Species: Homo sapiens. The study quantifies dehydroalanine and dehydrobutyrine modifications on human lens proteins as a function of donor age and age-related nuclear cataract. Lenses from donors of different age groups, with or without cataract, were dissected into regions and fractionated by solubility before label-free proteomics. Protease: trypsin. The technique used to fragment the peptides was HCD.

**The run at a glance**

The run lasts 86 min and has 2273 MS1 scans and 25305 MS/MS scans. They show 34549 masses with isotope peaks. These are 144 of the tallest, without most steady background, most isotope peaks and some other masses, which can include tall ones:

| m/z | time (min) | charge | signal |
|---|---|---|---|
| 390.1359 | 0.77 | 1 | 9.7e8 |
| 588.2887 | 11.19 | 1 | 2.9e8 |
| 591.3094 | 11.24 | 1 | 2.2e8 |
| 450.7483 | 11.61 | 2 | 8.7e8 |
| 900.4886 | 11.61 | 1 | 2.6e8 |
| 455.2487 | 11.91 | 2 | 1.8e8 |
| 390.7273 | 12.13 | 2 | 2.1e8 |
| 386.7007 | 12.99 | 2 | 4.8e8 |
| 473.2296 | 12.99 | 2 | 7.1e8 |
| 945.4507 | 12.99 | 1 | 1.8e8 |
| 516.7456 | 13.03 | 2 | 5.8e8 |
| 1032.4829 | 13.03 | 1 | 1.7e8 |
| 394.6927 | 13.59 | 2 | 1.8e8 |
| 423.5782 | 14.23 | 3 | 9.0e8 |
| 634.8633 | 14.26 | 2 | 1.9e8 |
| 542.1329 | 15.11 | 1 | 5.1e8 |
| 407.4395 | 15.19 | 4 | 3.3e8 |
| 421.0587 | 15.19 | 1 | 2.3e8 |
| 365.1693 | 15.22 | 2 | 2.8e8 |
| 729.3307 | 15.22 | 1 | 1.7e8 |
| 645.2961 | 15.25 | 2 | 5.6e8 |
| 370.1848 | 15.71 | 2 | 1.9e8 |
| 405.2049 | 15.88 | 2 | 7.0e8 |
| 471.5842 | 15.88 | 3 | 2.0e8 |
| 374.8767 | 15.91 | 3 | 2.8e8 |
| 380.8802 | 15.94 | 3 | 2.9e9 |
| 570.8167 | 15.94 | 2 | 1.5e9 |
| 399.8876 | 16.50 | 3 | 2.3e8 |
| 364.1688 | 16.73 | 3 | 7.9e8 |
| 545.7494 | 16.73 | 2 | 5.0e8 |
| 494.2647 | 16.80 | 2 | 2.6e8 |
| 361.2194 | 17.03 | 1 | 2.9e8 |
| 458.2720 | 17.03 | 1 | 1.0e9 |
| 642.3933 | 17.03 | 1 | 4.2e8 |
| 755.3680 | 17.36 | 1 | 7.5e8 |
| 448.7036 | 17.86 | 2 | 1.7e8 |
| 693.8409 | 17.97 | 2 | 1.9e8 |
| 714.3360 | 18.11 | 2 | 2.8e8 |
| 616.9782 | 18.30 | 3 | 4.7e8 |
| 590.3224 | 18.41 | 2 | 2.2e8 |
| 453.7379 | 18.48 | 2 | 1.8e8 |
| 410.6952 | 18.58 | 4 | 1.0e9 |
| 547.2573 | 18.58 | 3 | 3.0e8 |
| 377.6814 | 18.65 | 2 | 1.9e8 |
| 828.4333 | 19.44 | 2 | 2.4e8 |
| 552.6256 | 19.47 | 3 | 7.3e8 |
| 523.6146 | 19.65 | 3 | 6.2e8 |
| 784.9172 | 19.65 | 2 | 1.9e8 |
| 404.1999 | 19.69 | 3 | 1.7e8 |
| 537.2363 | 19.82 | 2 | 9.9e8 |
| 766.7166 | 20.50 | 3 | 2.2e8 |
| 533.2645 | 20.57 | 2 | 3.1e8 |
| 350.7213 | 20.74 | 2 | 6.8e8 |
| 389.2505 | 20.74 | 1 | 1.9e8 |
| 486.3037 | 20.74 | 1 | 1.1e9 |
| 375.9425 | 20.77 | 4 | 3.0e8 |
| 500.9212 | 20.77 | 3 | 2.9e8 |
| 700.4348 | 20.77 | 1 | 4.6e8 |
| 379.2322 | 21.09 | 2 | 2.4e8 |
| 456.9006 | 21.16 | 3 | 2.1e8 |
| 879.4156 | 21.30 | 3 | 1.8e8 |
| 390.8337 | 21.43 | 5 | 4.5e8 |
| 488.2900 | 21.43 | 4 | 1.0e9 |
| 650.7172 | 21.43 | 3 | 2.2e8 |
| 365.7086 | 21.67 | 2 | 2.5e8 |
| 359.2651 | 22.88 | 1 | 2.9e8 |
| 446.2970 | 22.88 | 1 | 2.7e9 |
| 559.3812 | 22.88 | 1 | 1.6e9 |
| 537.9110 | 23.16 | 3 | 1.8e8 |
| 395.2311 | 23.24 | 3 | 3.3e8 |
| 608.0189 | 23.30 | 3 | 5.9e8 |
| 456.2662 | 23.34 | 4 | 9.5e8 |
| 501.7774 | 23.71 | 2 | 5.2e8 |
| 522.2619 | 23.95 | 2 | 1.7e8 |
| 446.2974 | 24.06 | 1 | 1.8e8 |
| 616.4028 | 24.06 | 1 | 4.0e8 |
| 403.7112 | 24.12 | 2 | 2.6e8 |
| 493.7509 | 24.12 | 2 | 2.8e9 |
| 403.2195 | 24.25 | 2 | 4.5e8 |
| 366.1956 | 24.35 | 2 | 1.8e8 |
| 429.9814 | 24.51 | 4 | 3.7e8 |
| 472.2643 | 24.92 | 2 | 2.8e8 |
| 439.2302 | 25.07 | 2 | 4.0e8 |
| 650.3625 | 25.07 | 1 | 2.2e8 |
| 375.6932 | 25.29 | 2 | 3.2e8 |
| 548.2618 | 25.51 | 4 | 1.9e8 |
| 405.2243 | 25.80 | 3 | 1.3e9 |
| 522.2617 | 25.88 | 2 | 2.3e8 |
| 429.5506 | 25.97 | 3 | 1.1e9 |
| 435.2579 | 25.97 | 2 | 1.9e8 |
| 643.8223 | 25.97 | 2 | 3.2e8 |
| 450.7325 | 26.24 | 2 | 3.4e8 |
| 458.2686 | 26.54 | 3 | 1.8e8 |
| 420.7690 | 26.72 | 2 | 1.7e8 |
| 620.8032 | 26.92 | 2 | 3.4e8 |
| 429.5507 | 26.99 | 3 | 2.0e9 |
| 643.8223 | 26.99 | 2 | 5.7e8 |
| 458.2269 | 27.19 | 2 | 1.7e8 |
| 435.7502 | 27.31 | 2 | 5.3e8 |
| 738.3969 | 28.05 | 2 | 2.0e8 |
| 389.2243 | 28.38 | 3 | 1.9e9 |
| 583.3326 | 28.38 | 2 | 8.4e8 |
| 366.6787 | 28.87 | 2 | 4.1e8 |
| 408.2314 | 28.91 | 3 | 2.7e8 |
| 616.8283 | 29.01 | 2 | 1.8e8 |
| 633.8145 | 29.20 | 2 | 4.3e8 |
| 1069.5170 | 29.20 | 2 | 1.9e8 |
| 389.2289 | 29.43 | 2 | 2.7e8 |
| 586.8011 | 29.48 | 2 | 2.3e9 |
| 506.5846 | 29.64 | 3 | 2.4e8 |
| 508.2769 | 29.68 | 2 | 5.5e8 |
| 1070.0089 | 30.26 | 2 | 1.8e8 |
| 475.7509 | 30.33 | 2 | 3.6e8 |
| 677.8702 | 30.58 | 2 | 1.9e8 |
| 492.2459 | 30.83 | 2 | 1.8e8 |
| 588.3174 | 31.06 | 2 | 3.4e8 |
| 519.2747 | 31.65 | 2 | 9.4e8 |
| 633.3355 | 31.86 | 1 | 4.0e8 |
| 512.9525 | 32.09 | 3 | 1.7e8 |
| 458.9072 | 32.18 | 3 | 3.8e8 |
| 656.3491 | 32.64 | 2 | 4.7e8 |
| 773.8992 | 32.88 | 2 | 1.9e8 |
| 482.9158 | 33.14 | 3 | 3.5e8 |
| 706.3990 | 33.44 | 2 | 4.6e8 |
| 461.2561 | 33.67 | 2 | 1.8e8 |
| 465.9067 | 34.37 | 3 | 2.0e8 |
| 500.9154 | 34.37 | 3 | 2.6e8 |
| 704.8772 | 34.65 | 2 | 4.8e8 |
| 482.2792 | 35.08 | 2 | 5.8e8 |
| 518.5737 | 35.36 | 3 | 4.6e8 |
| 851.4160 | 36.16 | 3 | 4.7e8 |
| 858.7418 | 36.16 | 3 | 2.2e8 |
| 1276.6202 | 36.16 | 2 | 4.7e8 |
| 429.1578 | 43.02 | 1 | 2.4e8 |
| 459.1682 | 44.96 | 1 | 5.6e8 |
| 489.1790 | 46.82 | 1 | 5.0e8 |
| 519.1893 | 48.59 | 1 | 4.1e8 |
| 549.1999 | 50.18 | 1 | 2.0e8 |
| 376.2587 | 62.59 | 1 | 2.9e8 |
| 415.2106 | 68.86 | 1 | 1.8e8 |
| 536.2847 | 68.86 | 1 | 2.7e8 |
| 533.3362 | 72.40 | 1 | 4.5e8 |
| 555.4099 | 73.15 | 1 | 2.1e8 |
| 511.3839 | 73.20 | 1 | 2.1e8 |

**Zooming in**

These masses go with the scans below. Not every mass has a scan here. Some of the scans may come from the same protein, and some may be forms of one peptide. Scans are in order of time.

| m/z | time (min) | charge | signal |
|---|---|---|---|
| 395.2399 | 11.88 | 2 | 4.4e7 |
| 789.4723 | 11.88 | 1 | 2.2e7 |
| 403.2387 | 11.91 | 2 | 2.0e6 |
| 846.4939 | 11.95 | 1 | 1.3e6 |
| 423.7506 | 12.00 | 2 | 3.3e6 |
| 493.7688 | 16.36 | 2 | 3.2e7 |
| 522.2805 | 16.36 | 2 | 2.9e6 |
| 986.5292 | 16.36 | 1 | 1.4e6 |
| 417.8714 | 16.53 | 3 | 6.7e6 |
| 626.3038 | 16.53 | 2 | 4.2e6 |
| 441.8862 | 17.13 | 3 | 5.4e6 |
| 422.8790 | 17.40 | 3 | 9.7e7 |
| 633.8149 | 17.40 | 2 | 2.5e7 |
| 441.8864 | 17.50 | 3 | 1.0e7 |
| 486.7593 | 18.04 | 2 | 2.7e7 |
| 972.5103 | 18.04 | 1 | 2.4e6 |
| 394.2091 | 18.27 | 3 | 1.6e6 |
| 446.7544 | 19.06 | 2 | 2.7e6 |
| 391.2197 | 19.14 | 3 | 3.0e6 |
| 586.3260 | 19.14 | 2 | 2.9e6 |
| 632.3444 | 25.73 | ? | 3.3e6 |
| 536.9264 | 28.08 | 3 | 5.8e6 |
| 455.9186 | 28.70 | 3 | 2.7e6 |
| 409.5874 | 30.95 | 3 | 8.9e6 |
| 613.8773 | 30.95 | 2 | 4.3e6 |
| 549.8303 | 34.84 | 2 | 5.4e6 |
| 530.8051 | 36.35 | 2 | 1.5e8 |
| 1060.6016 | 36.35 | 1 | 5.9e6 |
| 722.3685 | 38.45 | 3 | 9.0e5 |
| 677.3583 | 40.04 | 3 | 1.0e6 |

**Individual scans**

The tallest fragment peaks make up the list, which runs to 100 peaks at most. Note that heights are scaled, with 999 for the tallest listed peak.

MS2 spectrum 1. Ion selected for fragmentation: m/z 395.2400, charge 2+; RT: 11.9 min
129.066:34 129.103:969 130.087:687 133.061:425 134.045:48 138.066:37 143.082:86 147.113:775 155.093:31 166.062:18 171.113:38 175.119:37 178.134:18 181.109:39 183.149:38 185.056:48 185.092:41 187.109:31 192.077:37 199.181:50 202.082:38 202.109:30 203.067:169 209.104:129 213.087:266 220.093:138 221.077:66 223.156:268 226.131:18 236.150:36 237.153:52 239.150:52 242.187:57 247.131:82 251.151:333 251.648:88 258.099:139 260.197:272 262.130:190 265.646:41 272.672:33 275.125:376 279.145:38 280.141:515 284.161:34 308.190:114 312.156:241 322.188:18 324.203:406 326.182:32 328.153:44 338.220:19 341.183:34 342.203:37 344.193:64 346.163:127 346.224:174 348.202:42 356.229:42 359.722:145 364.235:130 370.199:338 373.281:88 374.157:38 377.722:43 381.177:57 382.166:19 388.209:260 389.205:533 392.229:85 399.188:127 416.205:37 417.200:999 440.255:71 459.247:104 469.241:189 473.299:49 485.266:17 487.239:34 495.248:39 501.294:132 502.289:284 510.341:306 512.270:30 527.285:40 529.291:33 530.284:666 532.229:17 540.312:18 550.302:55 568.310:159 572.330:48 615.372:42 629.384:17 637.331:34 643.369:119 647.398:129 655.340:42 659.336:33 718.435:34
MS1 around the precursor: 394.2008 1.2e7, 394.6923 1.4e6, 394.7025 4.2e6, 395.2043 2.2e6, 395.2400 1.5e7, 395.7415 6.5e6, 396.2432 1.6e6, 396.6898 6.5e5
Best candidate: AAHHIIK - confident, 99%
Source protein: Lactase-like protein (LCTL, Q6UWM7)
Marked peaks: 129.103: y1-H2O; 130.087: y1-NH3; 143.082: b2; 147.113: y1; 209.104: b4^2+; 223.156: int(HI-CO); 242.187: y2-H2O; 247.131: int(HH-CO); 251.151: int(HI); 260.197: y2; 262.130: b3-H2O; 265.646: b5^2+; 275.125: int(HH); 280.141: b3; 322.188: b6^2+; 324.203: y5^2+; 346.163: int(AHH); 359.722: y6^2+; 364.235: int(HII); 373.281: y3; 388.209: int(HHI); 389.205: a4; 399.188: b4-H2O; 417.200: b4; 459.247: int(AHHI); 501.294: int(HHII); 502.289: a5; 510.341: y4; 512.270: b5-H2O; 530.284: b5; 615.372: a6; 643.369: b6; 647.398: y5; 718.435: y6

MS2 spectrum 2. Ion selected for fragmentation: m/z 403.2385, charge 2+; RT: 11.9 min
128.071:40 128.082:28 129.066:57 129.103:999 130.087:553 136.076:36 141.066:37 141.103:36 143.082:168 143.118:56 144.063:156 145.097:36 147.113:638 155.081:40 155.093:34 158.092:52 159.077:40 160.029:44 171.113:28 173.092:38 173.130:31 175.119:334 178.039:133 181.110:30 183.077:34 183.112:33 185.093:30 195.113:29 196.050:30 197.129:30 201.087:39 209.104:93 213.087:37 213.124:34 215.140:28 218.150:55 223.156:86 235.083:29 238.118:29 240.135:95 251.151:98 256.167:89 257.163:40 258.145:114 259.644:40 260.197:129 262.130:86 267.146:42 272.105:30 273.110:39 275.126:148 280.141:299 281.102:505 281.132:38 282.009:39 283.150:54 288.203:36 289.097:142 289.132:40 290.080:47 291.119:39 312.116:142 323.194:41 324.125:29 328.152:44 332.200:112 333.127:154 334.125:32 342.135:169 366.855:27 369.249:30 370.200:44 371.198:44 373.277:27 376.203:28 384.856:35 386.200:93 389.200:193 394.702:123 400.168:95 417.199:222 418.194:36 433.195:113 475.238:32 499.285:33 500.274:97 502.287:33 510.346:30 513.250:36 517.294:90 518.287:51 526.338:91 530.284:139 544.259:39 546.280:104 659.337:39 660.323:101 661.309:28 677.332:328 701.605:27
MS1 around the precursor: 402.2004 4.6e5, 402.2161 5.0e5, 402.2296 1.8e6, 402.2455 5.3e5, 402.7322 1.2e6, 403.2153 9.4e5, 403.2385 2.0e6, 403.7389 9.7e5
Against scan 1, this peptide measures about 16.00 Da heavier. The peaks in common include that scan's b2, b3, y1, y2 and y3. Shifted by that mass, divided by the ion's charge: scan 1's b4 to 433.195, b5 to 546.280, y4 to 526.338, y5^2+ to 332.200.
Best candidate: AAHH(ox)IIK - tentative, 55%; another sequence or form - tentative, 45%
Source protein: Lactase-like protein (LCTL, Q6UWM7), if the peptide is right
Marked peaks: 129.103: y1-H2O; 130.087: y1-NH3; 143.082: b2; 147.113: y1; 260.197: y2; 262.130: b3-H2O; 280.141: b3; 332.200: y5^2+; 373.277: y3; 433.195: b4; 518.287: a5; 526.338: y4; 546.280: b5

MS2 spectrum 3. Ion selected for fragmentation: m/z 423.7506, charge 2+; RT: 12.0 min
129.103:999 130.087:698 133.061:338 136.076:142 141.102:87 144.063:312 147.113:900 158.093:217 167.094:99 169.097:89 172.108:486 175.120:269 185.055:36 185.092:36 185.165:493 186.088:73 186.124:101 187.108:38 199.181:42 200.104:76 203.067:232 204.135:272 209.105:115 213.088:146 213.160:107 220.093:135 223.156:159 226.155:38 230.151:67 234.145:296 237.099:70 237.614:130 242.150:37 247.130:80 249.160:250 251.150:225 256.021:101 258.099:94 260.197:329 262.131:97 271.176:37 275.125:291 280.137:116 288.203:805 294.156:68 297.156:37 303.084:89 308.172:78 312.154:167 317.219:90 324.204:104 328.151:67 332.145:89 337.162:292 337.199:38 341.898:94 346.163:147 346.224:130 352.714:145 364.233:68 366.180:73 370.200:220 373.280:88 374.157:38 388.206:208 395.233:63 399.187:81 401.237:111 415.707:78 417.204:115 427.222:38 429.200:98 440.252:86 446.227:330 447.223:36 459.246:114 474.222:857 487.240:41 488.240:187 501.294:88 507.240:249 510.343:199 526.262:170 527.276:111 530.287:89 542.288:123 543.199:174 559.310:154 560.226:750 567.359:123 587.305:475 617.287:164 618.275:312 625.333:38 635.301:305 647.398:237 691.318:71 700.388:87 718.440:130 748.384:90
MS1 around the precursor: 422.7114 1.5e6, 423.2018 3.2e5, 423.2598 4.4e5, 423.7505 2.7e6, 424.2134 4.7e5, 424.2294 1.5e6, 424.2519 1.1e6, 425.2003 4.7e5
Against scan 1, the neutral mass is about 57.02 Da heavier. Shared peaks include scan 1's y1, y2, y3, y4, y5, y5^2+ and y6. Moved by the same mass, divided by the ion's charge: scan 1's b2 to 200.104, b3 to 337.162, b4 to 474.222, b4^2+ to 237.614, b5 to 587.305.
Best candidate: (cam)-AAHHIIK - fairly confident, 85%; another sequence or form - doubtful, 15%
Source protein: Lactase-like protein (LCTL, Q6UWM7)
Marked peaks: 129.103: y1-H2O; 130.087: y1-NH3; 147.113: y1; 172.108: a2; 200.104: b2; 237.614: b4^2+; 260.197: y2; 294.156: b5^2+; 324.204: y5^2+; 337.162: b3; 346.163: int(AHH); 364.233: int(HII); 373.280: y3; 446.227: a4; 459.246: int(AHHI); 474.222: b4; 501.294: int(HHII); 510.343: y4; 559.310: a5; 587.305: b5; 647.398: y5; 700.388: b6; 718.440: y6

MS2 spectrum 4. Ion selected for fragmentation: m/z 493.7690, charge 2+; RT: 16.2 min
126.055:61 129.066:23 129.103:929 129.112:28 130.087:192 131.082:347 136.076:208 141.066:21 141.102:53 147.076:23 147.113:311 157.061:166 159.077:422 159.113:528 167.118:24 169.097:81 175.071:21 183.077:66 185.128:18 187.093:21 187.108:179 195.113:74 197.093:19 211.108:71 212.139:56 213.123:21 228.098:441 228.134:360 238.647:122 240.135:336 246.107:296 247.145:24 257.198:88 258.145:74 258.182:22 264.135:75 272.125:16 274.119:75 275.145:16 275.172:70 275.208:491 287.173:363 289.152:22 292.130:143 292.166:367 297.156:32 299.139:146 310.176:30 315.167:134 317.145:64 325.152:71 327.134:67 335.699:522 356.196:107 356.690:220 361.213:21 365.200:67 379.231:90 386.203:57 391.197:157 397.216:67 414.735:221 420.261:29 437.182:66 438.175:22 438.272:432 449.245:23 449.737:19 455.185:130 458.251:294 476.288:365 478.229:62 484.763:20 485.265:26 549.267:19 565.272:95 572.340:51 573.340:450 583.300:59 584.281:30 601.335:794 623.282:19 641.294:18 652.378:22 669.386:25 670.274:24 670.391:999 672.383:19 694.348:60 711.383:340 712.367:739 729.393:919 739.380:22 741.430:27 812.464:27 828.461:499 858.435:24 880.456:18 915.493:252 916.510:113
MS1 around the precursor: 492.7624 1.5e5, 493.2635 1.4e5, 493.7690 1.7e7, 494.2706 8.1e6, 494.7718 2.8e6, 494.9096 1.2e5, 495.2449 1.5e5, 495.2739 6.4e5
Best candidate: ASVQYYKK - confident, 99%
Source protein: Lactase-like protein (LCTL, Q6UWM7)
Marked peaks: 129.103: y1-H2O; 130.087: y1-NH3; 131.082: a2; 136.076: imm Y; 141.066: b2-H2O; 147.113: y1; 159.077: b2; 159.113: int(SV-CO); 169.097: int(SV-H2O); 187.108: int(SV); 228.134: int(VQ); 240.135: b3-H2O; 257.198: y2-H2O; 258.145: b3; 258.182: y2-NH3; 264.135: int(QY-CO); 275.208: y2; 292.130: int(QY); 292.166: int(YK); 297.156: int(SVQ-H2O); 299.139: int(YY-CO); 315.167: int(SVQ); 327.134: int(YY); 356.690: y5-NH3^2+; 365.200: y5^2+; 386.203: b4; 391.197: int(VQY); 414.735: y6^2+; 420.261: y3-H2O; 438.272: y3; 449.245: y7-H2O^2+; 449.737: y7-NH3^2+; 458.251: y7^2+; 478.229: int(SVQY); 484.763: precursor-H2O^2+; 549.267: b5; 601.335: y4; 712.367: y5-NH3; 729.393: y5; 828.461: y6; 915.493: y7

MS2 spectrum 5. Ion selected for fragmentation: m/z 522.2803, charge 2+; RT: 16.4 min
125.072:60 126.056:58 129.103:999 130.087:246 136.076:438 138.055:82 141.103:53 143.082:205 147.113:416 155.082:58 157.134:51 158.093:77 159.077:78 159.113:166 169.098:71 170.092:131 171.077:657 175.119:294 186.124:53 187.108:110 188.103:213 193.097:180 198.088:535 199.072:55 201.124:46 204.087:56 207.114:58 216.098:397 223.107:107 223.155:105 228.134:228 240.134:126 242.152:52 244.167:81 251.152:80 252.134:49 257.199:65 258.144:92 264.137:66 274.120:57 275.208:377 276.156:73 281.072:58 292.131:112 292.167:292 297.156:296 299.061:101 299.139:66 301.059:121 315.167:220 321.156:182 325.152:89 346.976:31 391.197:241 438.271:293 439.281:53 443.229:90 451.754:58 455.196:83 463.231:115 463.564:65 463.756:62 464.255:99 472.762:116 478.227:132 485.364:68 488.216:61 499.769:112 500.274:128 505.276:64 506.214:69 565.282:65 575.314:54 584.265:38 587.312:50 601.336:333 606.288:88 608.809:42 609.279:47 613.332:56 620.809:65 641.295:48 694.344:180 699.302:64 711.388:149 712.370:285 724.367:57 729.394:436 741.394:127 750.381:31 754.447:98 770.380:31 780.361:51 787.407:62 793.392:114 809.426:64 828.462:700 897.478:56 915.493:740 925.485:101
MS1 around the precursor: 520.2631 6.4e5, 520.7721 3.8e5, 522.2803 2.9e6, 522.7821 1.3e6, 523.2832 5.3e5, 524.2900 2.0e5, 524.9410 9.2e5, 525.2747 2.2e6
Against scan 4, this peptide measures about 57.02 Da heavier. Recurring here: scan 4's y1, y2, y3, y4, y5, y6 and y7. Moved by the same mass: that scan's b2 to 216.098, b3 to 315.167, b4 to 443.229, b5 to 606.288.
Best candidate: (cam)-ASVQYYKK - fairly confident, 90%
Source protein: Lactase-like protein (LCTL, Q6UWM7)
Marked peaks: 129.103: y1-H2O; 130.087: y1-NH3; 136.076: imm Y; 147.113: y1; 159.113: int(SV-CO); 169.098: int(SV-H2O); 187.108: int(SV); 188.103: a2; 198.088: b2-H2O; 216.098: b2; 228.134: int(VQ); 257.199: y2-H2O; 264.137: int(QY-CO); 275.208: y2; 292.131: int(QY); 292.167: int(YK); 297.156: b3-H2O; 315.167: b3; 391.197: int(VQY); 438.271: y3; 443.229: b4; 455.196: int(QYY); 478.227: int(SVQY); 601.336: y4; 606.288: b5; 712.370: y5-NH3; 729.394: y5; 828.462: y6; 897.478: y7-H2O; 915.493: y7

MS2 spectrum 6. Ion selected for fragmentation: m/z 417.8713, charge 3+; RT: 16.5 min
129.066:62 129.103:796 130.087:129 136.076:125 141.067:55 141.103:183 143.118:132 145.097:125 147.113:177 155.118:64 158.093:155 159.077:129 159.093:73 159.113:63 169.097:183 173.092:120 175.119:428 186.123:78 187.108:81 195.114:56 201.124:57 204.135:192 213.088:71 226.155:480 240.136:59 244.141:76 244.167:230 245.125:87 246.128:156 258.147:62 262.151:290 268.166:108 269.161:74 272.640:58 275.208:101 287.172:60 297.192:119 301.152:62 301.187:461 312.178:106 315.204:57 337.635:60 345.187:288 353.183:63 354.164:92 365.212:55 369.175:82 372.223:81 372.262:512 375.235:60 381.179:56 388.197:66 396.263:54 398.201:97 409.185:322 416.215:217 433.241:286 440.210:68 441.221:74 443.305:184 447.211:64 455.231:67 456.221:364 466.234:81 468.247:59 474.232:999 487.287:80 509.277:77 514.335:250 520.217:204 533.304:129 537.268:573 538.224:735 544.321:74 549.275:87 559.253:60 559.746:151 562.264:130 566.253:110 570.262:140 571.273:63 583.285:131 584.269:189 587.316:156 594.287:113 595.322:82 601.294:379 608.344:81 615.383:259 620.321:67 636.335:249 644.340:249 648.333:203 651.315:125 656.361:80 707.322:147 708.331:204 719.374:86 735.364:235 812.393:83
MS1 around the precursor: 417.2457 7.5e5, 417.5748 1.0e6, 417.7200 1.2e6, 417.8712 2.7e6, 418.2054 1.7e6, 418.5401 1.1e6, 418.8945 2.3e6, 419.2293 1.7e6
Best candidate: KSAEQGLEM(ox)SR - confident, 99%
Source protein: Lactase-like protein (LCTL, Q6UWM7)
Marked peaks: 158.093: y1-NH3; 175.119: y1; 244.141: y2-H2O; 245.125: y2-NH3; 262.151: y2; 269.161: b3-H2O; 272.640: b5^2+; 287.172: b3; 301.152: b6^2+; 345.187: y3-CH4SO; 398.201: b4-H2O; 409.185: y3; 416.215: b4; 474.232: y4-CH4SO; 520.217: y4-H2O; 538.224: y4; 583.285: b6-H2O; 584.269: b6-NH3; 587.316: y5-CH4SO; 601.294: b6; 644.340: y6-CH4SO; 651.315: y5; 708.331: y6

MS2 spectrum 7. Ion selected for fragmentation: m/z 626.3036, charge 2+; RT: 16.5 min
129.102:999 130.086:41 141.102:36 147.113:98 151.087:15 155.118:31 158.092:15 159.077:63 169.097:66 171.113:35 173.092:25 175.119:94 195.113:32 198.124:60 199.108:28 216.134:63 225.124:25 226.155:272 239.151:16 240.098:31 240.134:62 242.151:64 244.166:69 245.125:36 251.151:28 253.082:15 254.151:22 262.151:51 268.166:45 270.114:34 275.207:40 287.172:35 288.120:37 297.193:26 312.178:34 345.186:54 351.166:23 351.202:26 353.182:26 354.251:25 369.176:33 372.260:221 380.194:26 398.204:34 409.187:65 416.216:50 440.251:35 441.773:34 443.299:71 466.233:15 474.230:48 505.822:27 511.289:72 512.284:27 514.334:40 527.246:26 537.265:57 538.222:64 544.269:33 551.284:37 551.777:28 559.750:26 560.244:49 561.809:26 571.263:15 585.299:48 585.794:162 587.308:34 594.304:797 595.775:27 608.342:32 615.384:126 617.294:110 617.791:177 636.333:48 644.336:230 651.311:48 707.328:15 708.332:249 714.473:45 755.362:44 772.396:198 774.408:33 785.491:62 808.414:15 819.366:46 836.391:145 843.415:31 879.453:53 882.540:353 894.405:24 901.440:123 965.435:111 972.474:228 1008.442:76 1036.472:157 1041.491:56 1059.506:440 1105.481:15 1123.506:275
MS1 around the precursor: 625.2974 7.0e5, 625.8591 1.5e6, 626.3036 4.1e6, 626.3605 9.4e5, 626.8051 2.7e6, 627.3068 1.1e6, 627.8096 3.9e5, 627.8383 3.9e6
The same neutral mass as scan 6, at another charge and at about the same time. The peaks in common include scan 6's b3, b4, y1, y2, y3, y4, y5 and y6.
Best candidate: KSAEQGLEM(ox)SR - confident, 99%
Source protein: Lactase-like protein (LCTL, Q6UWM7)
Marked peaks: 158.092: y1-NH3; 175.119: y1; 198.124: b2-H2O; 199.108: b2-NH3; 216.134: b2; 245.125: y2-NH3; 262.151: y2; 287.172: b3; 288.120: int(SAE); 345.186: y3-CH4SO; 398.204: b4-H2O; 409.187: y3; 416.216: b4; 474.230: y4-CH4SO; 527.246: b5-NH3; 538.222: y4; 544.269: b5; 594.304: precursor-CH4SO^2+; 617.294: precursor-H2O^2+; 617.791: precursor-NH3^2+; 644.336: y6-CH4SO; 651.311: y5; 708.332: y6; 772.396: y7-CH4SO; 819.366: y7-NH3; 836.391: y7; 843.415: b8; 901.440: y8-CH4SO; 965.435: y8; 972.474: y9-CH4SO; 1036.472: y9; 1059.506: y10-CH4SO; 1105.481: y10-H2O; 1123.506: y10

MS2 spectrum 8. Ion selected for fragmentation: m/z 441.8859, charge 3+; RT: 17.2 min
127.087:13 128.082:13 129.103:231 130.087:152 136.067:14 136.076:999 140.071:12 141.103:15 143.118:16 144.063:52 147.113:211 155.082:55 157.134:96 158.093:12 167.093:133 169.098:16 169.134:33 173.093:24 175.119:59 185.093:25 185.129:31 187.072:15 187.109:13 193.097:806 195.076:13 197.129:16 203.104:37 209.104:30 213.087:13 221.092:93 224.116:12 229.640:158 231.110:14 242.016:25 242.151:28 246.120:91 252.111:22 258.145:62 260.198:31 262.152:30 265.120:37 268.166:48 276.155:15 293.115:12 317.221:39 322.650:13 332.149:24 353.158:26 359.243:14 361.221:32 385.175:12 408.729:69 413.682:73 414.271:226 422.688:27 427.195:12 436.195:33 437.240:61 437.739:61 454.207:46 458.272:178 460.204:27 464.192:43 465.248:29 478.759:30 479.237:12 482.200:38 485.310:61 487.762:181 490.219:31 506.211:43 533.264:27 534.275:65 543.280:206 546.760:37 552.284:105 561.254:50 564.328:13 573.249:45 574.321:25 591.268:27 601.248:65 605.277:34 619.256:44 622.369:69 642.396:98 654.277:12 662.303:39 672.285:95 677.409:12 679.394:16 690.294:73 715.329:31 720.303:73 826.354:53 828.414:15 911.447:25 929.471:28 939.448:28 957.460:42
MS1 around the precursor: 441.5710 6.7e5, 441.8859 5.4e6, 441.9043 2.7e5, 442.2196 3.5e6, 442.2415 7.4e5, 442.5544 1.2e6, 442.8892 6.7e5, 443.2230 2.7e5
Best candidate: GYETGH(cam)HAPGLK - tentative, 60%; GYETGHH(cam)APGLK - doubtful, 15%; another sequence or form - doubtful, 25%
These differ only in where the modification sits.
Source protein: Lactase-like protein (LCTL, Q6UWM7), if the peptide is right
Marked peaks (first sequence): 127.087: int(PG-CO); 129.103: y1-H2O; 130.087: y1-NH3; 136.076: imm Y; 141.103: int(AP-CO); 147.113: y1; 155.082: int(PG); 169.098: int(AP); 193.097: a2; 209.104: int(HA); 221.092: b2; 224.116: int(GH(cam)-CO); 252.111: int(GH(cam)); 260.198: y2; 265.120: int(YE-CO); 268.166: int(PGL); 293.115: int(YE); 317.221: y3; 332.149: int(H(cam)H); 353.158: int(TGH(cam)); 408.729: y7^2+; 414.271: y4; 437.240: y8^2+; 437.739: y8^2+ M+1; 460.204: int(GH(cam)HA); 478.759: y9-H2O^2+; 482.200: int(ETGH(cam)); 485.310: y5; 487.762: y9^2+; 490.219: int(TGH(cam)H); 543.280: y10-H2O^2+; 552.284: y10^2+; 622.369: y6

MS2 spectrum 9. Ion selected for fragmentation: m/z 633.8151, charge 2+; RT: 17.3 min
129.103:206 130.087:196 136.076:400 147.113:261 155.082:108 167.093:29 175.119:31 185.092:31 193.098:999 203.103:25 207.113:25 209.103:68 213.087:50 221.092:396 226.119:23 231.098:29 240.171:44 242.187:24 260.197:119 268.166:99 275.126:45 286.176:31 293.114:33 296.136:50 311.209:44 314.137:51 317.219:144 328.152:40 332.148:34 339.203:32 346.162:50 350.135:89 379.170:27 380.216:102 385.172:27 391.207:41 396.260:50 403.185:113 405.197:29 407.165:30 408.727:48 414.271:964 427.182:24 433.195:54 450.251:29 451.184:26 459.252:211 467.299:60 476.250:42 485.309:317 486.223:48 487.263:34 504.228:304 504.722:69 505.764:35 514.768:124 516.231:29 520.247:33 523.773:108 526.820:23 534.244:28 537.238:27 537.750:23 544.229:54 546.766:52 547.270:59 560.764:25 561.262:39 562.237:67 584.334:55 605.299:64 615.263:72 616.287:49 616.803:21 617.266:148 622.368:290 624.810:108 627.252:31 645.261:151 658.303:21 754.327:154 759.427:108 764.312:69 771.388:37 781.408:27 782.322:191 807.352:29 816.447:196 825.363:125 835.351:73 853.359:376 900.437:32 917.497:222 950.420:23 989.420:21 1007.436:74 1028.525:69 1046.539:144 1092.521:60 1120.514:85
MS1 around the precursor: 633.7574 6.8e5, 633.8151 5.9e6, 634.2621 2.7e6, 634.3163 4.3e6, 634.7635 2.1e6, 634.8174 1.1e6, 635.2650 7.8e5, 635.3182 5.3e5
Best candidate: GYETGHHAPGLK - confident, 99%
Source protein: Lactase-like protein (LCTL, Q6UWM7)
Marked peaks: 129.103: y1-H2O; 130.087: y1-NH3; 136.076: imm Y; 147.113: y1; 155.082: int(PG); 193.098: a2; 203.103: int(ET-CO); 209.103: int(HA); 213.087: int(ET-H2O); 221.092: b2; 226.119: int(APG); 231.098: int(ET); 242.187: y2-H2O; 260.197: y2; 268.166: int(PGL); 275.126: int(HH); 293.114: int(YE); 296.136: int(TGH); 317.219: y3; 332.148: int(GHH); 339.203: int(APGL); 346.162: int(HHA); 350.135: b3; 380.216: y7^2+; 396.260: y4-H2O; 403.185: int(GHHA); 408.727: y8^2+; 414.271: y4; 427.182: b8^2+; 433.195: int(TGHH); 450.251: y9-H2O^2+; 451.184: b4; 459.252: y9^2+; 485.309: y5; 514.768: y10-H2O^2+; 523.773: y10^2+; 560.764: b11^2+; 605.299: y11^2+; 617.266: a6; 622.368: y6; 624.810: precursor-H2O^2+; 627.252: b6-H2O; 645.261: b6; 754.327: a7; 759.427: y7; 764.312: b7-H2O; 782.322: b7; 816.447: y8; 825.363: a8; 835.351: b8-H2O; 853.359: b8; 917.497: y9; 950.420: b9; 989.420: b10-H2O; 1007.436: b10; 1028.525: y10-H2O; 1046.539: y10; 1092.521: a11; 1120.514: b11

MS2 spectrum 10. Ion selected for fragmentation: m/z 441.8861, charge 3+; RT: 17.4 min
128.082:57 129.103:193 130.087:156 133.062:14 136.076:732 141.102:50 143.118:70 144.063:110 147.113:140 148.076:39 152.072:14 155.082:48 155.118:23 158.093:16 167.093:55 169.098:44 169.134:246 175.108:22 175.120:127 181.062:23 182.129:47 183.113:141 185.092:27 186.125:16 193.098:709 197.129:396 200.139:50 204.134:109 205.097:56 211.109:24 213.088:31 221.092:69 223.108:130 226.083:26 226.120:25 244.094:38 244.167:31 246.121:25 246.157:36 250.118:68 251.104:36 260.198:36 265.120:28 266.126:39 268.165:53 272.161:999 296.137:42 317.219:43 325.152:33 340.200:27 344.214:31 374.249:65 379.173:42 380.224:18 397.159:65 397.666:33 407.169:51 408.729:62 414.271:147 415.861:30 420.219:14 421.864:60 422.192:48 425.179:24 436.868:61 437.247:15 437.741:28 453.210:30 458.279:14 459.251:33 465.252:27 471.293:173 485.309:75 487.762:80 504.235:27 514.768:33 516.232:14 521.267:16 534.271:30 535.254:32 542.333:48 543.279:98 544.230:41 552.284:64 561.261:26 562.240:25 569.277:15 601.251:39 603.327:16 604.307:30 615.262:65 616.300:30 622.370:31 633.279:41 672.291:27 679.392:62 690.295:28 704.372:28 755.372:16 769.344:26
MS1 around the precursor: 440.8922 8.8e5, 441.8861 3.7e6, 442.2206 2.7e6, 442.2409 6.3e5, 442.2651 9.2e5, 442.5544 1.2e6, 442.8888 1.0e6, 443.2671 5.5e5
Against scan 9, this peptide measures about 57.02 Da heavier. Recurring here: scan 9's b2, y1, y2, y3, y4 and y5. Shifted by that mass, divided by the ion's charge: that scan's y6 to 679.392, y7^2+ to 408.729, y9^2+ to 487.762, y10^2+ to 552.284.
Best candidate: GYETGHH(cam)APGLK - leaning, 65%; GYETGH(cam)HAPGLK - doubtful, 5%; another sequence or form - doubtful, 30%
These differ only in where the modification sits.
Source protein: Lactase-like protein (LCTL, Q6UWM7), if the peptide is right
Marked peaks (first sequence): 129.103: y1-H2O; 130.087: y1-NH3; 136.076: imm Y; 147.113: y1; 193.098: a2; 221.092: b2; 226.120: int(APG); 260.198: y2; 268.165: int(PGL); 296.137: int(TGH); 317.219: y3; 340.200: y6^2+; 408.729: y7^2+; 414.271: y4; 425.179: int(ETGH); 485.309: y5; 487.762: y9^2+; 543.279: y10-H2O^2+; 552.284: y10^2+; 679.392: y6

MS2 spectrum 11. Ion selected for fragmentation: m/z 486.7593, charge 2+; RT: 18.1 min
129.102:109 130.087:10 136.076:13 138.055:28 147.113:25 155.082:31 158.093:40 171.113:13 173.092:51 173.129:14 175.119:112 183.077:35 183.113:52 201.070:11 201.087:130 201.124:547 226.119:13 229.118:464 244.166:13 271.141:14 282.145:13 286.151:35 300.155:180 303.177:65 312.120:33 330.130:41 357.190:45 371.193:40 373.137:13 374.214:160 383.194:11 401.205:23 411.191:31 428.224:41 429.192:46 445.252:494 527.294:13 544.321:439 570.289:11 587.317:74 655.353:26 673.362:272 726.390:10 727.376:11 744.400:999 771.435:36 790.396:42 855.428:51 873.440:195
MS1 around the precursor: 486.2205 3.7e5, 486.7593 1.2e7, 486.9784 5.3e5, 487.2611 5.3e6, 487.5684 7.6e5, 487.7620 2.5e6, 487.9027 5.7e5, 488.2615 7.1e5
Best candidate: VEAEVAAGAR - confident, 99%
Source protein: Periaxin (PRX, Q9BXM0)
Marked peaks: 158.093: y1-NH3; 171.113: int(VA); 173.092: int(EA-CO); 175.119: y1; 183.077: int(EA-H2O); 201.087: int(EA); 201.124: a2; 229.118: b2; 271.141: int(AAGA); 282.145: b3-H2O; 286.151: y3-NH3; 300.155: b3; 303.177: y3; 312.120: int(EAE-H2O); 330.130: int(EAE); 357.190: y4-NH3; 371.193: int(AEVA); 374.214: y4; 411.191: b4-H2O; 428.224: y5-NH3; 445.252: y5; 527.294: y6-NH3; 544.321: y6; 655.353: y7-H2O; 673.362: y7; 726.390: y8-H2O; 744.400: y8; 855.428: y9-H2O; 873.440: y9

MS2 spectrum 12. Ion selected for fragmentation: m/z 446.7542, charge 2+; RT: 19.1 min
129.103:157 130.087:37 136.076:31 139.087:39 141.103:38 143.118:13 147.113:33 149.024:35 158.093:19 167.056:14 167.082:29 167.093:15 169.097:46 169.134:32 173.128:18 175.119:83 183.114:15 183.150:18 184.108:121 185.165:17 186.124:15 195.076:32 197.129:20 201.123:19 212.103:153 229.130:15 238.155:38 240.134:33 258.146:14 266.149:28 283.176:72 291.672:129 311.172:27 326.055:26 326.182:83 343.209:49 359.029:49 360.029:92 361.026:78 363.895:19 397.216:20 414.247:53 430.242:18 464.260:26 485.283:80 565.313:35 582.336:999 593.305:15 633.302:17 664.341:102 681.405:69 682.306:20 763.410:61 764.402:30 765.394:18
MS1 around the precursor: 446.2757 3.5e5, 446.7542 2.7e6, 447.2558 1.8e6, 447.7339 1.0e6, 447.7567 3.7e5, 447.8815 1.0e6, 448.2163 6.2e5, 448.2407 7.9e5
Best candidate: (cam)-GPVPAAPAR - leaning, 70%; another sequence or form - doubtful, 30%
Source protein: Periaxin (PRX, Q9BXM0), if the peptide is right
Marked peaks: 141.103: int(PA-CO); 158.093: y1-NH3; 169.097: int(PA); 169.134: int(PV-CO); 175.119: y1; 184.108: a2; 197.129: int(PV); 212.103: b2; 229.130: y2-NH3; 240.134: int(PAA); 283.176: a3; 291.672: y6^2+; 311.172: b3; 326.182: y3-NH3; 343.209: y3; 397.216: y4-NH3; 414.247: y4; 485.283: y5; 565.313: y6-NH3; 582.336: y6; 681.405: y7

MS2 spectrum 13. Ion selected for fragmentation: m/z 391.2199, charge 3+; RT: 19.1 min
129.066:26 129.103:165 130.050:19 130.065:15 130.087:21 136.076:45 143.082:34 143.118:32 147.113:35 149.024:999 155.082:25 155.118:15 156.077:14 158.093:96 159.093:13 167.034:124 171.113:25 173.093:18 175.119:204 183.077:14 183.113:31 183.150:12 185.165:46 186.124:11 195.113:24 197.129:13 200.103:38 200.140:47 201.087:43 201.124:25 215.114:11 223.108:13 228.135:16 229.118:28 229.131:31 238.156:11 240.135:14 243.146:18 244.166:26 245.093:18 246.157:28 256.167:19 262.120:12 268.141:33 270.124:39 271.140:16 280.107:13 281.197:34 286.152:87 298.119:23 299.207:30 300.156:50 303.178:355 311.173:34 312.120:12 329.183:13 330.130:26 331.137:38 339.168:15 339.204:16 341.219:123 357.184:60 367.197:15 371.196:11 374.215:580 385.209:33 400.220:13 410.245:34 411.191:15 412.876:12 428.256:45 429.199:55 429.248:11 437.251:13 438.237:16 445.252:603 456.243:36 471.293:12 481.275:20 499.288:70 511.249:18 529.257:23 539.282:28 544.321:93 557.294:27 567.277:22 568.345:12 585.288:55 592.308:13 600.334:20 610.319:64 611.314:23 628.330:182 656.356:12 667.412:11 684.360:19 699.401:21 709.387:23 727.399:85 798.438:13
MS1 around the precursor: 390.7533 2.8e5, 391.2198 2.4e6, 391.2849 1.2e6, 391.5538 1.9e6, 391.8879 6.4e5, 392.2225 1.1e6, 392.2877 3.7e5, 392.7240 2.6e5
Compared with scan 11, the neutral mass is about 199.13 Da heavier. Shared peaks include scan 11's y1, y3, y4, y5 and y6. Moved by the same mass: that scan's b3 to 499.288 (b5 here).
Best candidate: AKVEAEVAAGAR - confident, 99%
Source protein: Periaxin (PRX, Q9BXM0)
Marked peaks: 129.066: int(AG); 143.082: int(AA); 143.118: int(VA-CO); 158.093: y1-NH3; 171.113: int(VA); 173.093: int(EA-CO); 175.119: y1; 183.077: int(EA-H2O); 183.113: b2-NH3; 200.103: int(AAG); 200.140: b2; 201.087: int(EA); 201.124: int(VE-CO); 229.118: int(VE); 229.131: y2-NH3; 246.157: y2; 271.140: int(AAGA); 281.197: b3-H2O; 286.152: y3-NH3; 299.207: b3; 300.156: int(VEA); 303.178: y3; 312.120: int(EAE-H2O); 330.130: int(EAE); 357.184: y4-NH3; 371.196: int(AEVA); 374.215: y4; 410.245: b4-H2O; 429.199: int(VEAE); 445.252: y5; 471.293: a5; 481.275: b5-H2O; 499.288: b5; 544.321: y6; 600.334: a6; 610.319: b6-H2O; 628.330: b6; 699.401: a7; 709.387: b7-H2O; 727.399: b7; 798.438: b8

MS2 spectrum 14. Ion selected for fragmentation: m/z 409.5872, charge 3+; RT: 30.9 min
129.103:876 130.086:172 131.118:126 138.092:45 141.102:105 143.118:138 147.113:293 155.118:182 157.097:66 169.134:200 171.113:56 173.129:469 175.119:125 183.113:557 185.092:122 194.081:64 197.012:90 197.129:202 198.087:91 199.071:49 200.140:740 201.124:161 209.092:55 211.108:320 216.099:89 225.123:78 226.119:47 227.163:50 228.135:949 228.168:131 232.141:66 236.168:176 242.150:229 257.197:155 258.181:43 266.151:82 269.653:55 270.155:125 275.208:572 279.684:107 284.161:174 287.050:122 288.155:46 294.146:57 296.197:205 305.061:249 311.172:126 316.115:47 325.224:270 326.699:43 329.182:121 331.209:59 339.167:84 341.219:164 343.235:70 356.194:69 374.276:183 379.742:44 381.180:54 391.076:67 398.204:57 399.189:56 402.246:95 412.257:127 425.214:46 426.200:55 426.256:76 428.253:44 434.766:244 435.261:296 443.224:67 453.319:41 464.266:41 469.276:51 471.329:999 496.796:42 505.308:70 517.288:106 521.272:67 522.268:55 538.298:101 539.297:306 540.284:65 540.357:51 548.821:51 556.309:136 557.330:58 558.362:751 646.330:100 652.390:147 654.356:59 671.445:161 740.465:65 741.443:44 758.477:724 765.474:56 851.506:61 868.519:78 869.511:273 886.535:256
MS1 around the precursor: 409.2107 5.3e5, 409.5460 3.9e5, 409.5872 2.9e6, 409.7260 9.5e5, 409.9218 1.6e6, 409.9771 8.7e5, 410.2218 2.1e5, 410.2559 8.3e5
Best candidate: LNIQSLSPVKK - confident, 99%
Source protein: Periaxin (PRX, Q9BXM0)
Marked peaks: 129.103: y1-H2O; 130.086: y1-NH3; 147.113: y1; 157.097: int(SP-CO); 169.134: int(PV-CO); 173.129: int(SL-CO); 183.113: int(SL-H2O); 185.092: int(SP); 197.129: int(PV); 198.087: int(QS-H2O); 200.140: a2; 201.124: int(SL); 211.108: b2-NH3; 216.099: int(QS); 228.135: b2; 236.168: y4^2+; 242.150: int(IQ); 257.197: y2-H2O; 258.181: y2-NH3; 266.151: int(SPV-H2O); 275.208: y2; 279.684: y5^2+; 284.161: int(SPV); 288.155: int(SLS); 311.172: int(IQS-H2O); 325.224: int(PVK); 329.182: int(IQS); 341.219: b3; 356.194: int(NIQ); 374.276: y3; 379.742: y7^2+; 412.257: int(SPVK); 434.766: y8-H2O^2+; 435.261: y8-NH3^2+; 443.224: int(NIQS); 453.319: y4-H2O; 469.276: b4; 471.329: y4; 538.298: b5-H2O; 548.821: y10-NH3^2+; 556.309: b5; 557.330: y10^2+; 558.362: y5; 671.445: y6; 740.465: y7-H2O; 758.477: y7; 868.519: y8-H2O; 869.511: y8-NH3; 886.535: y8

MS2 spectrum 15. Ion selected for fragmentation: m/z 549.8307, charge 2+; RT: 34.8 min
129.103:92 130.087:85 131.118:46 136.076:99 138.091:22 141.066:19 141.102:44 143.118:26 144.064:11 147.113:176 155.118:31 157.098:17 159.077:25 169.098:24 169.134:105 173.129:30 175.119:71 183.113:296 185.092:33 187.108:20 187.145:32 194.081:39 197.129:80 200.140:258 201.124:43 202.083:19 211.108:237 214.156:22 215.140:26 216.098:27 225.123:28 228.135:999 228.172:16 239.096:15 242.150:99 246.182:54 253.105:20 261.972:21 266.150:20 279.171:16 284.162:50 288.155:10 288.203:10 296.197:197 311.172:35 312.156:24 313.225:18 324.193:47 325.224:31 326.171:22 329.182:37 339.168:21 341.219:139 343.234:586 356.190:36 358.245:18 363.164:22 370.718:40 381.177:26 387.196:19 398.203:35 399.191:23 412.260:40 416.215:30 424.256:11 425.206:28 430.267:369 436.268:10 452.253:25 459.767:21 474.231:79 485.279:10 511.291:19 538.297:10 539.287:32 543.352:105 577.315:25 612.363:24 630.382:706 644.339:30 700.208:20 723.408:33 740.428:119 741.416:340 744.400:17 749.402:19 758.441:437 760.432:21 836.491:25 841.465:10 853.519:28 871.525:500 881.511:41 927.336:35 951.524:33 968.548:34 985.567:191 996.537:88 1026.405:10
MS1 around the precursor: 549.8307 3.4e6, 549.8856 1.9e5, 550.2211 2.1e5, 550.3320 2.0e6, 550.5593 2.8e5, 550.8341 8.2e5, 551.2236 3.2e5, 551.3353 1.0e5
Relative to scan 14, this peptide measures about 128.09 Da lighter. Shared peaks include scan 14's b2, b3 and y1. Moved by the same mass: scan 14's y3 to 246.182 (y2 here), y4 to 343.234 (y3 here), y5 to 430.267 (y4 here), y6 to 543.352 (y5 here), y7 to 630.382 (y6 here).
Best candidate: LNIQSLSPVK - confident, 99%
Source protein: Periaxin (PRX, Q9BXM0)
Marked peaks: 129.103: y1-H2O; 130.087: y1-NH3; 147.113: y1; 157.098: int(SP-CO); 169.134: int(PV-CO); 173.129: int(SL-CO); 183.113: int(SL-H2O); 185.092: int(SP); 197.129: int(PV); 200.140: a2; 201.124: int(SL); 211.108: b2-NH3; 214.156: int(IQ-CO); 216.098: int(QS); 228.135: b2; 228.172: y2-H2O; 242.150: int(IQ); 246.182: y2; 266.150: int(SPV-H2O); 284.162: int(SPV); 288.155: int(SLS); 311.172: int(IQS-H2O); 313.225: a3; 324.193: b3-NH3; 325.224: y3-H2O; 329.182: int(IQS); 341.219: b3; 343.234: y3; 370.718: y7-H2O^2+; 412.260: y4-H2O; 416.215: int(QSLS); 430.267: y4; 436.268: y8^2+; 452.253: b4-NH3; 538.297: b5-H2O; 539.287: b5-NH3; 543.352: y5; 630.382: y6; 740.428: y7-H2O; 741.416: y7-NH3; 758.441: y7; 853.519: y8-H2O; 871.525: y8; 968.548: y9-NH3; 985.567: y9

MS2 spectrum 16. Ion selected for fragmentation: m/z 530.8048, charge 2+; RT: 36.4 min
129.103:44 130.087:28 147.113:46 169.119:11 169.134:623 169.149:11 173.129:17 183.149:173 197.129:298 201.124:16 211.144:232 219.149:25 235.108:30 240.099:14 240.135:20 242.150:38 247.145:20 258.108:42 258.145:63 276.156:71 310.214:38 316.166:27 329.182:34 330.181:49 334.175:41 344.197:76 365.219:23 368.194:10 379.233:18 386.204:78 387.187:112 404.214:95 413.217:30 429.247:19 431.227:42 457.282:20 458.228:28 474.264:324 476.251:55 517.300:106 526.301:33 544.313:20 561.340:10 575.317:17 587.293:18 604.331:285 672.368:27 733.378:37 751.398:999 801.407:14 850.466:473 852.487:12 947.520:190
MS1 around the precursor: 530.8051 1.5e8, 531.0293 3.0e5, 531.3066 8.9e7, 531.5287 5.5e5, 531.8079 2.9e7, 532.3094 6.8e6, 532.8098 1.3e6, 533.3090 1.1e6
Best candidate: LPVFSLQEK - confident, 99%
Source protein: Lactase-like protein (LCTL, Q6UWM7)
Marked peaks: 129.103: y1-H2O; 130.087: y1-NH3; 147.113: y1; 169.134: int(PV-CO); 173.129: int(SL-CO); 183.149: a2; 197.129: int(PV); 201.124: int(SL); 211.144: b2; 219.149: int(VF-CO); 235.108: int(FS); 240.099: int(QE-H2O); 242.150: int(LQ); 247.145: int(VF); 258.108: int(QE); 258.145: y2-H2O; 276.156: y2; 310.214: b3; 316.166: int(VFS-H2O); 329.182: int(SLQ); 334.175: int(VFS); 344.197: int(PVF); 386.204: y3-H2O; 387.187: y3-NH3; 404.214: y3; 431.227: int(PVFS); 457.282: b4; 458.228: int(SLQE); 474.264: y8^2+; 476.251: int(FSLQ); 517.300: y4; 526.301: b5-H2O; 544.313: b5; 604.331: y5; 672.368: int(PVFSLQ); 751.398: y6; 850.466: y7; 947.520: y8

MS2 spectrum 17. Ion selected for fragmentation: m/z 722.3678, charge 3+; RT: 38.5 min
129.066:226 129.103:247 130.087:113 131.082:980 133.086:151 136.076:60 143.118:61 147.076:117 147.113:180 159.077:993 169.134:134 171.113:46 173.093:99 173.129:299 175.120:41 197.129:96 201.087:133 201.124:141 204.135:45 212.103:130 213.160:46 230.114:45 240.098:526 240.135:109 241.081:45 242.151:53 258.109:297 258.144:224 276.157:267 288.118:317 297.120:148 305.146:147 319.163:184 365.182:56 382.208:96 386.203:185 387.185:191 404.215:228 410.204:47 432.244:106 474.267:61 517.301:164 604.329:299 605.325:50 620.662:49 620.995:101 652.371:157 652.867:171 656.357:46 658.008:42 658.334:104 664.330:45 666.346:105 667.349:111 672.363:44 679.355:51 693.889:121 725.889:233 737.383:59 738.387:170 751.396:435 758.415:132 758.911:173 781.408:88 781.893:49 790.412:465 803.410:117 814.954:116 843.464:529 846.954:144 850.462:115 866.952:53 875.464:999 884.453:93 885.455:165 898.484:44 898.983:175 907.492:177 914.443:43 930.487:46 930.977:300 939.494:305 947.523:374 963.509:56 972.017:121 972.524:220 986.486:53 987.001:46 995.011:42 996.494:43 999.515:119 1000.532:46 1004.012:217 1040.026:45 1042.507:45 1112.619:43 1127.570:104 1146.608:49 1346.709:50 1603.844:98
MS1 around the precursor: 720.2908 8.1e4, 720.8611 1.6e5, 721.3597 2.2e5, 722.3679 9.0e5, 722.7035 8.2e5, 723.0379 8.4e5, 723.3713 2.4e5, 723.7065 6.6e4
Relative to scan 16, the neutral mass is about 1104.49 Da heavier. The peaks in common include that scan's y2, y3, y4, y5, y6, y7, y8 and y8^2+.
Best candidate: SAEQGLEM(ox)SRLPVFSLQEK - confident, 99%
Source protein: Lactase-like protein (LCTL, Q6UWM7)
Marked peaks: 129.103: y1-H2O; 130.087: y1-NH3; 131.082: a2; 143.118: int(GL-CO); 147.113: y1; 159.077: b2; 169.134: int(PV-CO); 171.113: int(GL); 173.093: int(AE-CO); 173.129: int(SL-CO); 197.129: int(PV); 201.087: int(AE); 201.124: int(SL); 230.114: int(EQ-CO); 240.098: int(EQ-H2O); 242.151: int(LQ); 258.109: int(EQ); 258.144: y2-H2O; 276.157: y2; 288.118: b3; 386.203: y3-H2O; 387.185: y3-NH3; 404.215: y3; 474.267: y8^2+; 517.301: y4; 604.329: y5; 652.371: y11^2+; 652.867: y11^2+ M+1; 693.889: y12-CH4SO^2+; 725.889: y12^2+; 751.396: y6; 758.415: y13-CH4SO^2+; 758.911: y13-CH4SO^2+ M+1; 781.408: y13-H2O^2+; 781.893: y13-NH3^2+; 790.412: y13^2+; 814.954: y14-CH4SO^2+; 843.464: y15-CH4SO^2+; 846.954: y14^2+; 850.462: y7; 866.952: y15-NH3^2+; 875.464: y15^2+; 907.492: y16-CH4SO^2+; 930.487: y8-NH3; 930.977: y16-NH3^2+; 939.494: y16^2+; 947.523: y8; 972.017: y17-CH4SO^2+; 972.524: y17-CH4SO^2+ M+1; 995.011: y17-H2O^2+; 1004.012: y17^2+

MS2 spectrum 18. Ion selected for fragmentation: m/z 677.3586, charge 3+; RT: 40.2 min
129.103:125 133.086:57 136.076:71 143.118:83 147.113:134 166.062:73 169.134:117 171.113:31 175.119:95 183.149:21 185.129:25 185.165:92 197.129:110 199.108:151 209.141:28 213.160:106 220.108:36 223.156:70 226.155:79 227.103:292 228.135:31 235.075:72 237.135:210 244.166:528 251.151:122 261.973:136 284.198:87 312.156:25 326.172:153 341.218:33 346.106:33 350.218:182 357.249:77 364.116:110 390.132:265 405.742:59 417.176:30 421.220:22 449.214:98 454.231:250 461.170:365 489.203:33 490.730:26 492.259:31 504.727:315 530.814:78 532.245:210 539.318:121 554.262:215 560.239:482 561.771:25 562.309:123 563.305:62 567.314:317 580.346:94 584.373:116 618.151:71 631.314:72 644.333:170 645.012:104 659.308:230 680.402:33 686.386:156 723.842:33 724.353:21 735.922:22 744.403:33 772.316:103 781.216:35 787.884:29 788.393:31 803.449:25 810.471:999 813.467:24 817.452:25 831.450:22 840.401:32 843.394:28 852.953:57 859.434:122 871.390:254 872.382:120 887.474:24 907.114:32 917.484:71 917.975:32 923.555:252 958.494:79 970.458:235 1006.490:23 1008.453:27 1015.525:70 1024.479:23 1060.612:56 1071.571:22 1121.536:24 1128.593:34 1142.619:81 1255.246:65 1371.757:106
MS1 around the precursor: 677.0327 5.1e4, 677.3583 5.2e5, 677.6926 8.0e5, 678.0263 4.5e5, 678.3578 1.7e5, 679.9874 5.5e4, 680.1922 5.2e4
Best candidate: VPEM(diox)AVPDVHLPEVQLPK - fairly confident, 90%
Source protein: Periaxin (PRX, Q9BXM0)
Marked peaks: 129.103: y1-H2O; 143.118: int(AV-CO); 147.113: y1; 169.134: a2; 171.113: int(AV); 197.129: b2; 199.108: int(PE-CO); 209.141: int(VH-CO); 223.156: int(HL-CO); 226.155: y2-H2O; 227.103: int(PE); 228.135: int(VQ); 235.075: int(M(diox)A); 237.135: int(VH); 244.166: y2; 251.151: int(HL); 312.156: int(VPD); 326.172: b3; 341.218: int(VQL); 346.106: int(EM(diox)A-H2O); 350.218: int(VHL); 357.249: y3; 364.116: int(EM(diox)A); 390.132: int(PEM(diox)); 405.742: y7^2+; 449.214: int(PDVH); 454.231: int(PEVQ); 461.170: int(PEM(diox)A); 489.203: b4; 530.814: y9^2+; 532.245: a5; 554.262: b10^2+; 560.239: b5; 567.314: int(PEVQL); 580.346: y10^2+; 584.373: y5; 631.314: a6; 644.333: y17^3+; 659.308: b6; 686.386: y12^2+; 723.842: b13^2+; 735.922: y13^2+; 810.471: y7; 843.394: a8; 852.953: y15^2+; 871.390: b8; 917.484: y16^2+; 923.555: y8; 970.458: b9; 1060.612: y9; 1371.757: y12

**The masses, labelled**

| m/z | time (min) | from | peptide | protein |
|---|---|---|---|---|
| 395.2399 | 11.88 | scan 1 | AAHHIIK | LCTL |
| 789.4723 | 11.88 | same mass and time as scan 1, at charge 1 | AAHHIIK | LCTL |
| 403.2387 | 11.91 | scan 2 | AAHH(ox)IIK (uncertain) | LCTL, if the peptide is right |
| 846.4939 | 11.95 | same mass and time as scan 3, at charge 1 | (cam)-AAHHIIK | LCTL |
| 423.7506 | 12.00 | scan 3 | (cam)-AAHHIIK | LCTL |
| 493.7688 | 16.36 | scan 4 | ASVQYYKK | LCTL |
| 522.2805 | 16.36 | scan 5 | (cam)-ASVQYYKK | LCTL |
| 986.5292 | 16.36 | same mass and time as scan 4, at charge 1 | ASVQYYKK | LCTL |
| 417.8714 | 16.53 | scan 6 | KSAEQGLEM(ox)SR | LCTL |
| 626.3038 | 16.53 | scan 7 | KSAEQGLEM(ox)SR | LCTL |
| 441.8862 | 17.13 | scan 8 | GYETGH(cam)HAPGLK (uncertain) | LCTL, if the peptide is right |
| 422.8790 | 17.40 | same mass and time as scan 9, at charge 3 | GYETGHHAPGLK | LCTL |
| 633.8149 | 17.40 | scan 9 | GYETGHHAPGLK | LCTL |
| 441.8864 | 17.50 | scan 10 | GYETGHH(cam)APGLK (uncertain) | LCTL, if the peptide is right |
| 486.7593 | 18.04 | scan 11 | VEAEVAAGAR | PRX |
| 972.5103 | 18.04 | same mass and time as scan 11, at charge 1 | VEAEVAAGAR | PRX |
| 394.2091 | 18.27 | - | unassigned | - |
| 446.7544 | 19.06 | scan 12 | (cam)-GPVPAAPAR (uncertain) | PRX, if the peptide is right |
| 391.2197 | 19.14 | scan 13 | AKVEAEVAAGAR | PRX |
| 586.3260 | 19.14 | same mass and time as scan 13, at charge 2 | AKVEAEVAAGAR | PRX |
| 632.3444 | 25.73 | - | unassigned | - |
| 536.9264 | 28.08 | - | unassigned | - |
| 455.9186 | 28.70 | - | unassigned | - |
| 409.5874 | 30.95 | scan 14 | LNIQSLSPVKK | PRX |
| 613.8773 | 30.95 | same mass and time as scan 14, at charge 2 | LNIQSLSPVKK | PRX |
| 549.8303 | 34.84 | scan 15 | LNIQSLSPVK | PRX |
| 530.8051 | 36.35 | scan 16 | LPVFSLQEK | LCTL |
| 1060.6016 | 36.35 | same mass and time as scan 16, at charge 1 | LPVFSLQEK | LCTL |
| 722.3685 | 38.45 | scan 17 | SAEQGLEM(ox)SRLPVFSLQEK | LCTL |
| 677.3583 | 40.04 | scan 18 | VPEM(diox)AVPDVHLPEVQLPK | PRX |

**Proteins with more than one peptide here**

- Scans 1, 3, 4, 5, 6, 7, 9, 16 and 17: 6 peptides of Lactase-like protein (LCTL, Q6UWM7). These scans cover residues 209-220, 229-235, 310-329 and 489-496 of its 567 residues. Scans 2, 8 and 10 may belong here too.
- Scans 11, 13, 14, 15 and 18: 5 peptides of Periaxin (PRX, Q9BXM0). These scans cover residues 127-137, 217-228 and 608-625 of its 1461 residues. Scan 12 may belong here too.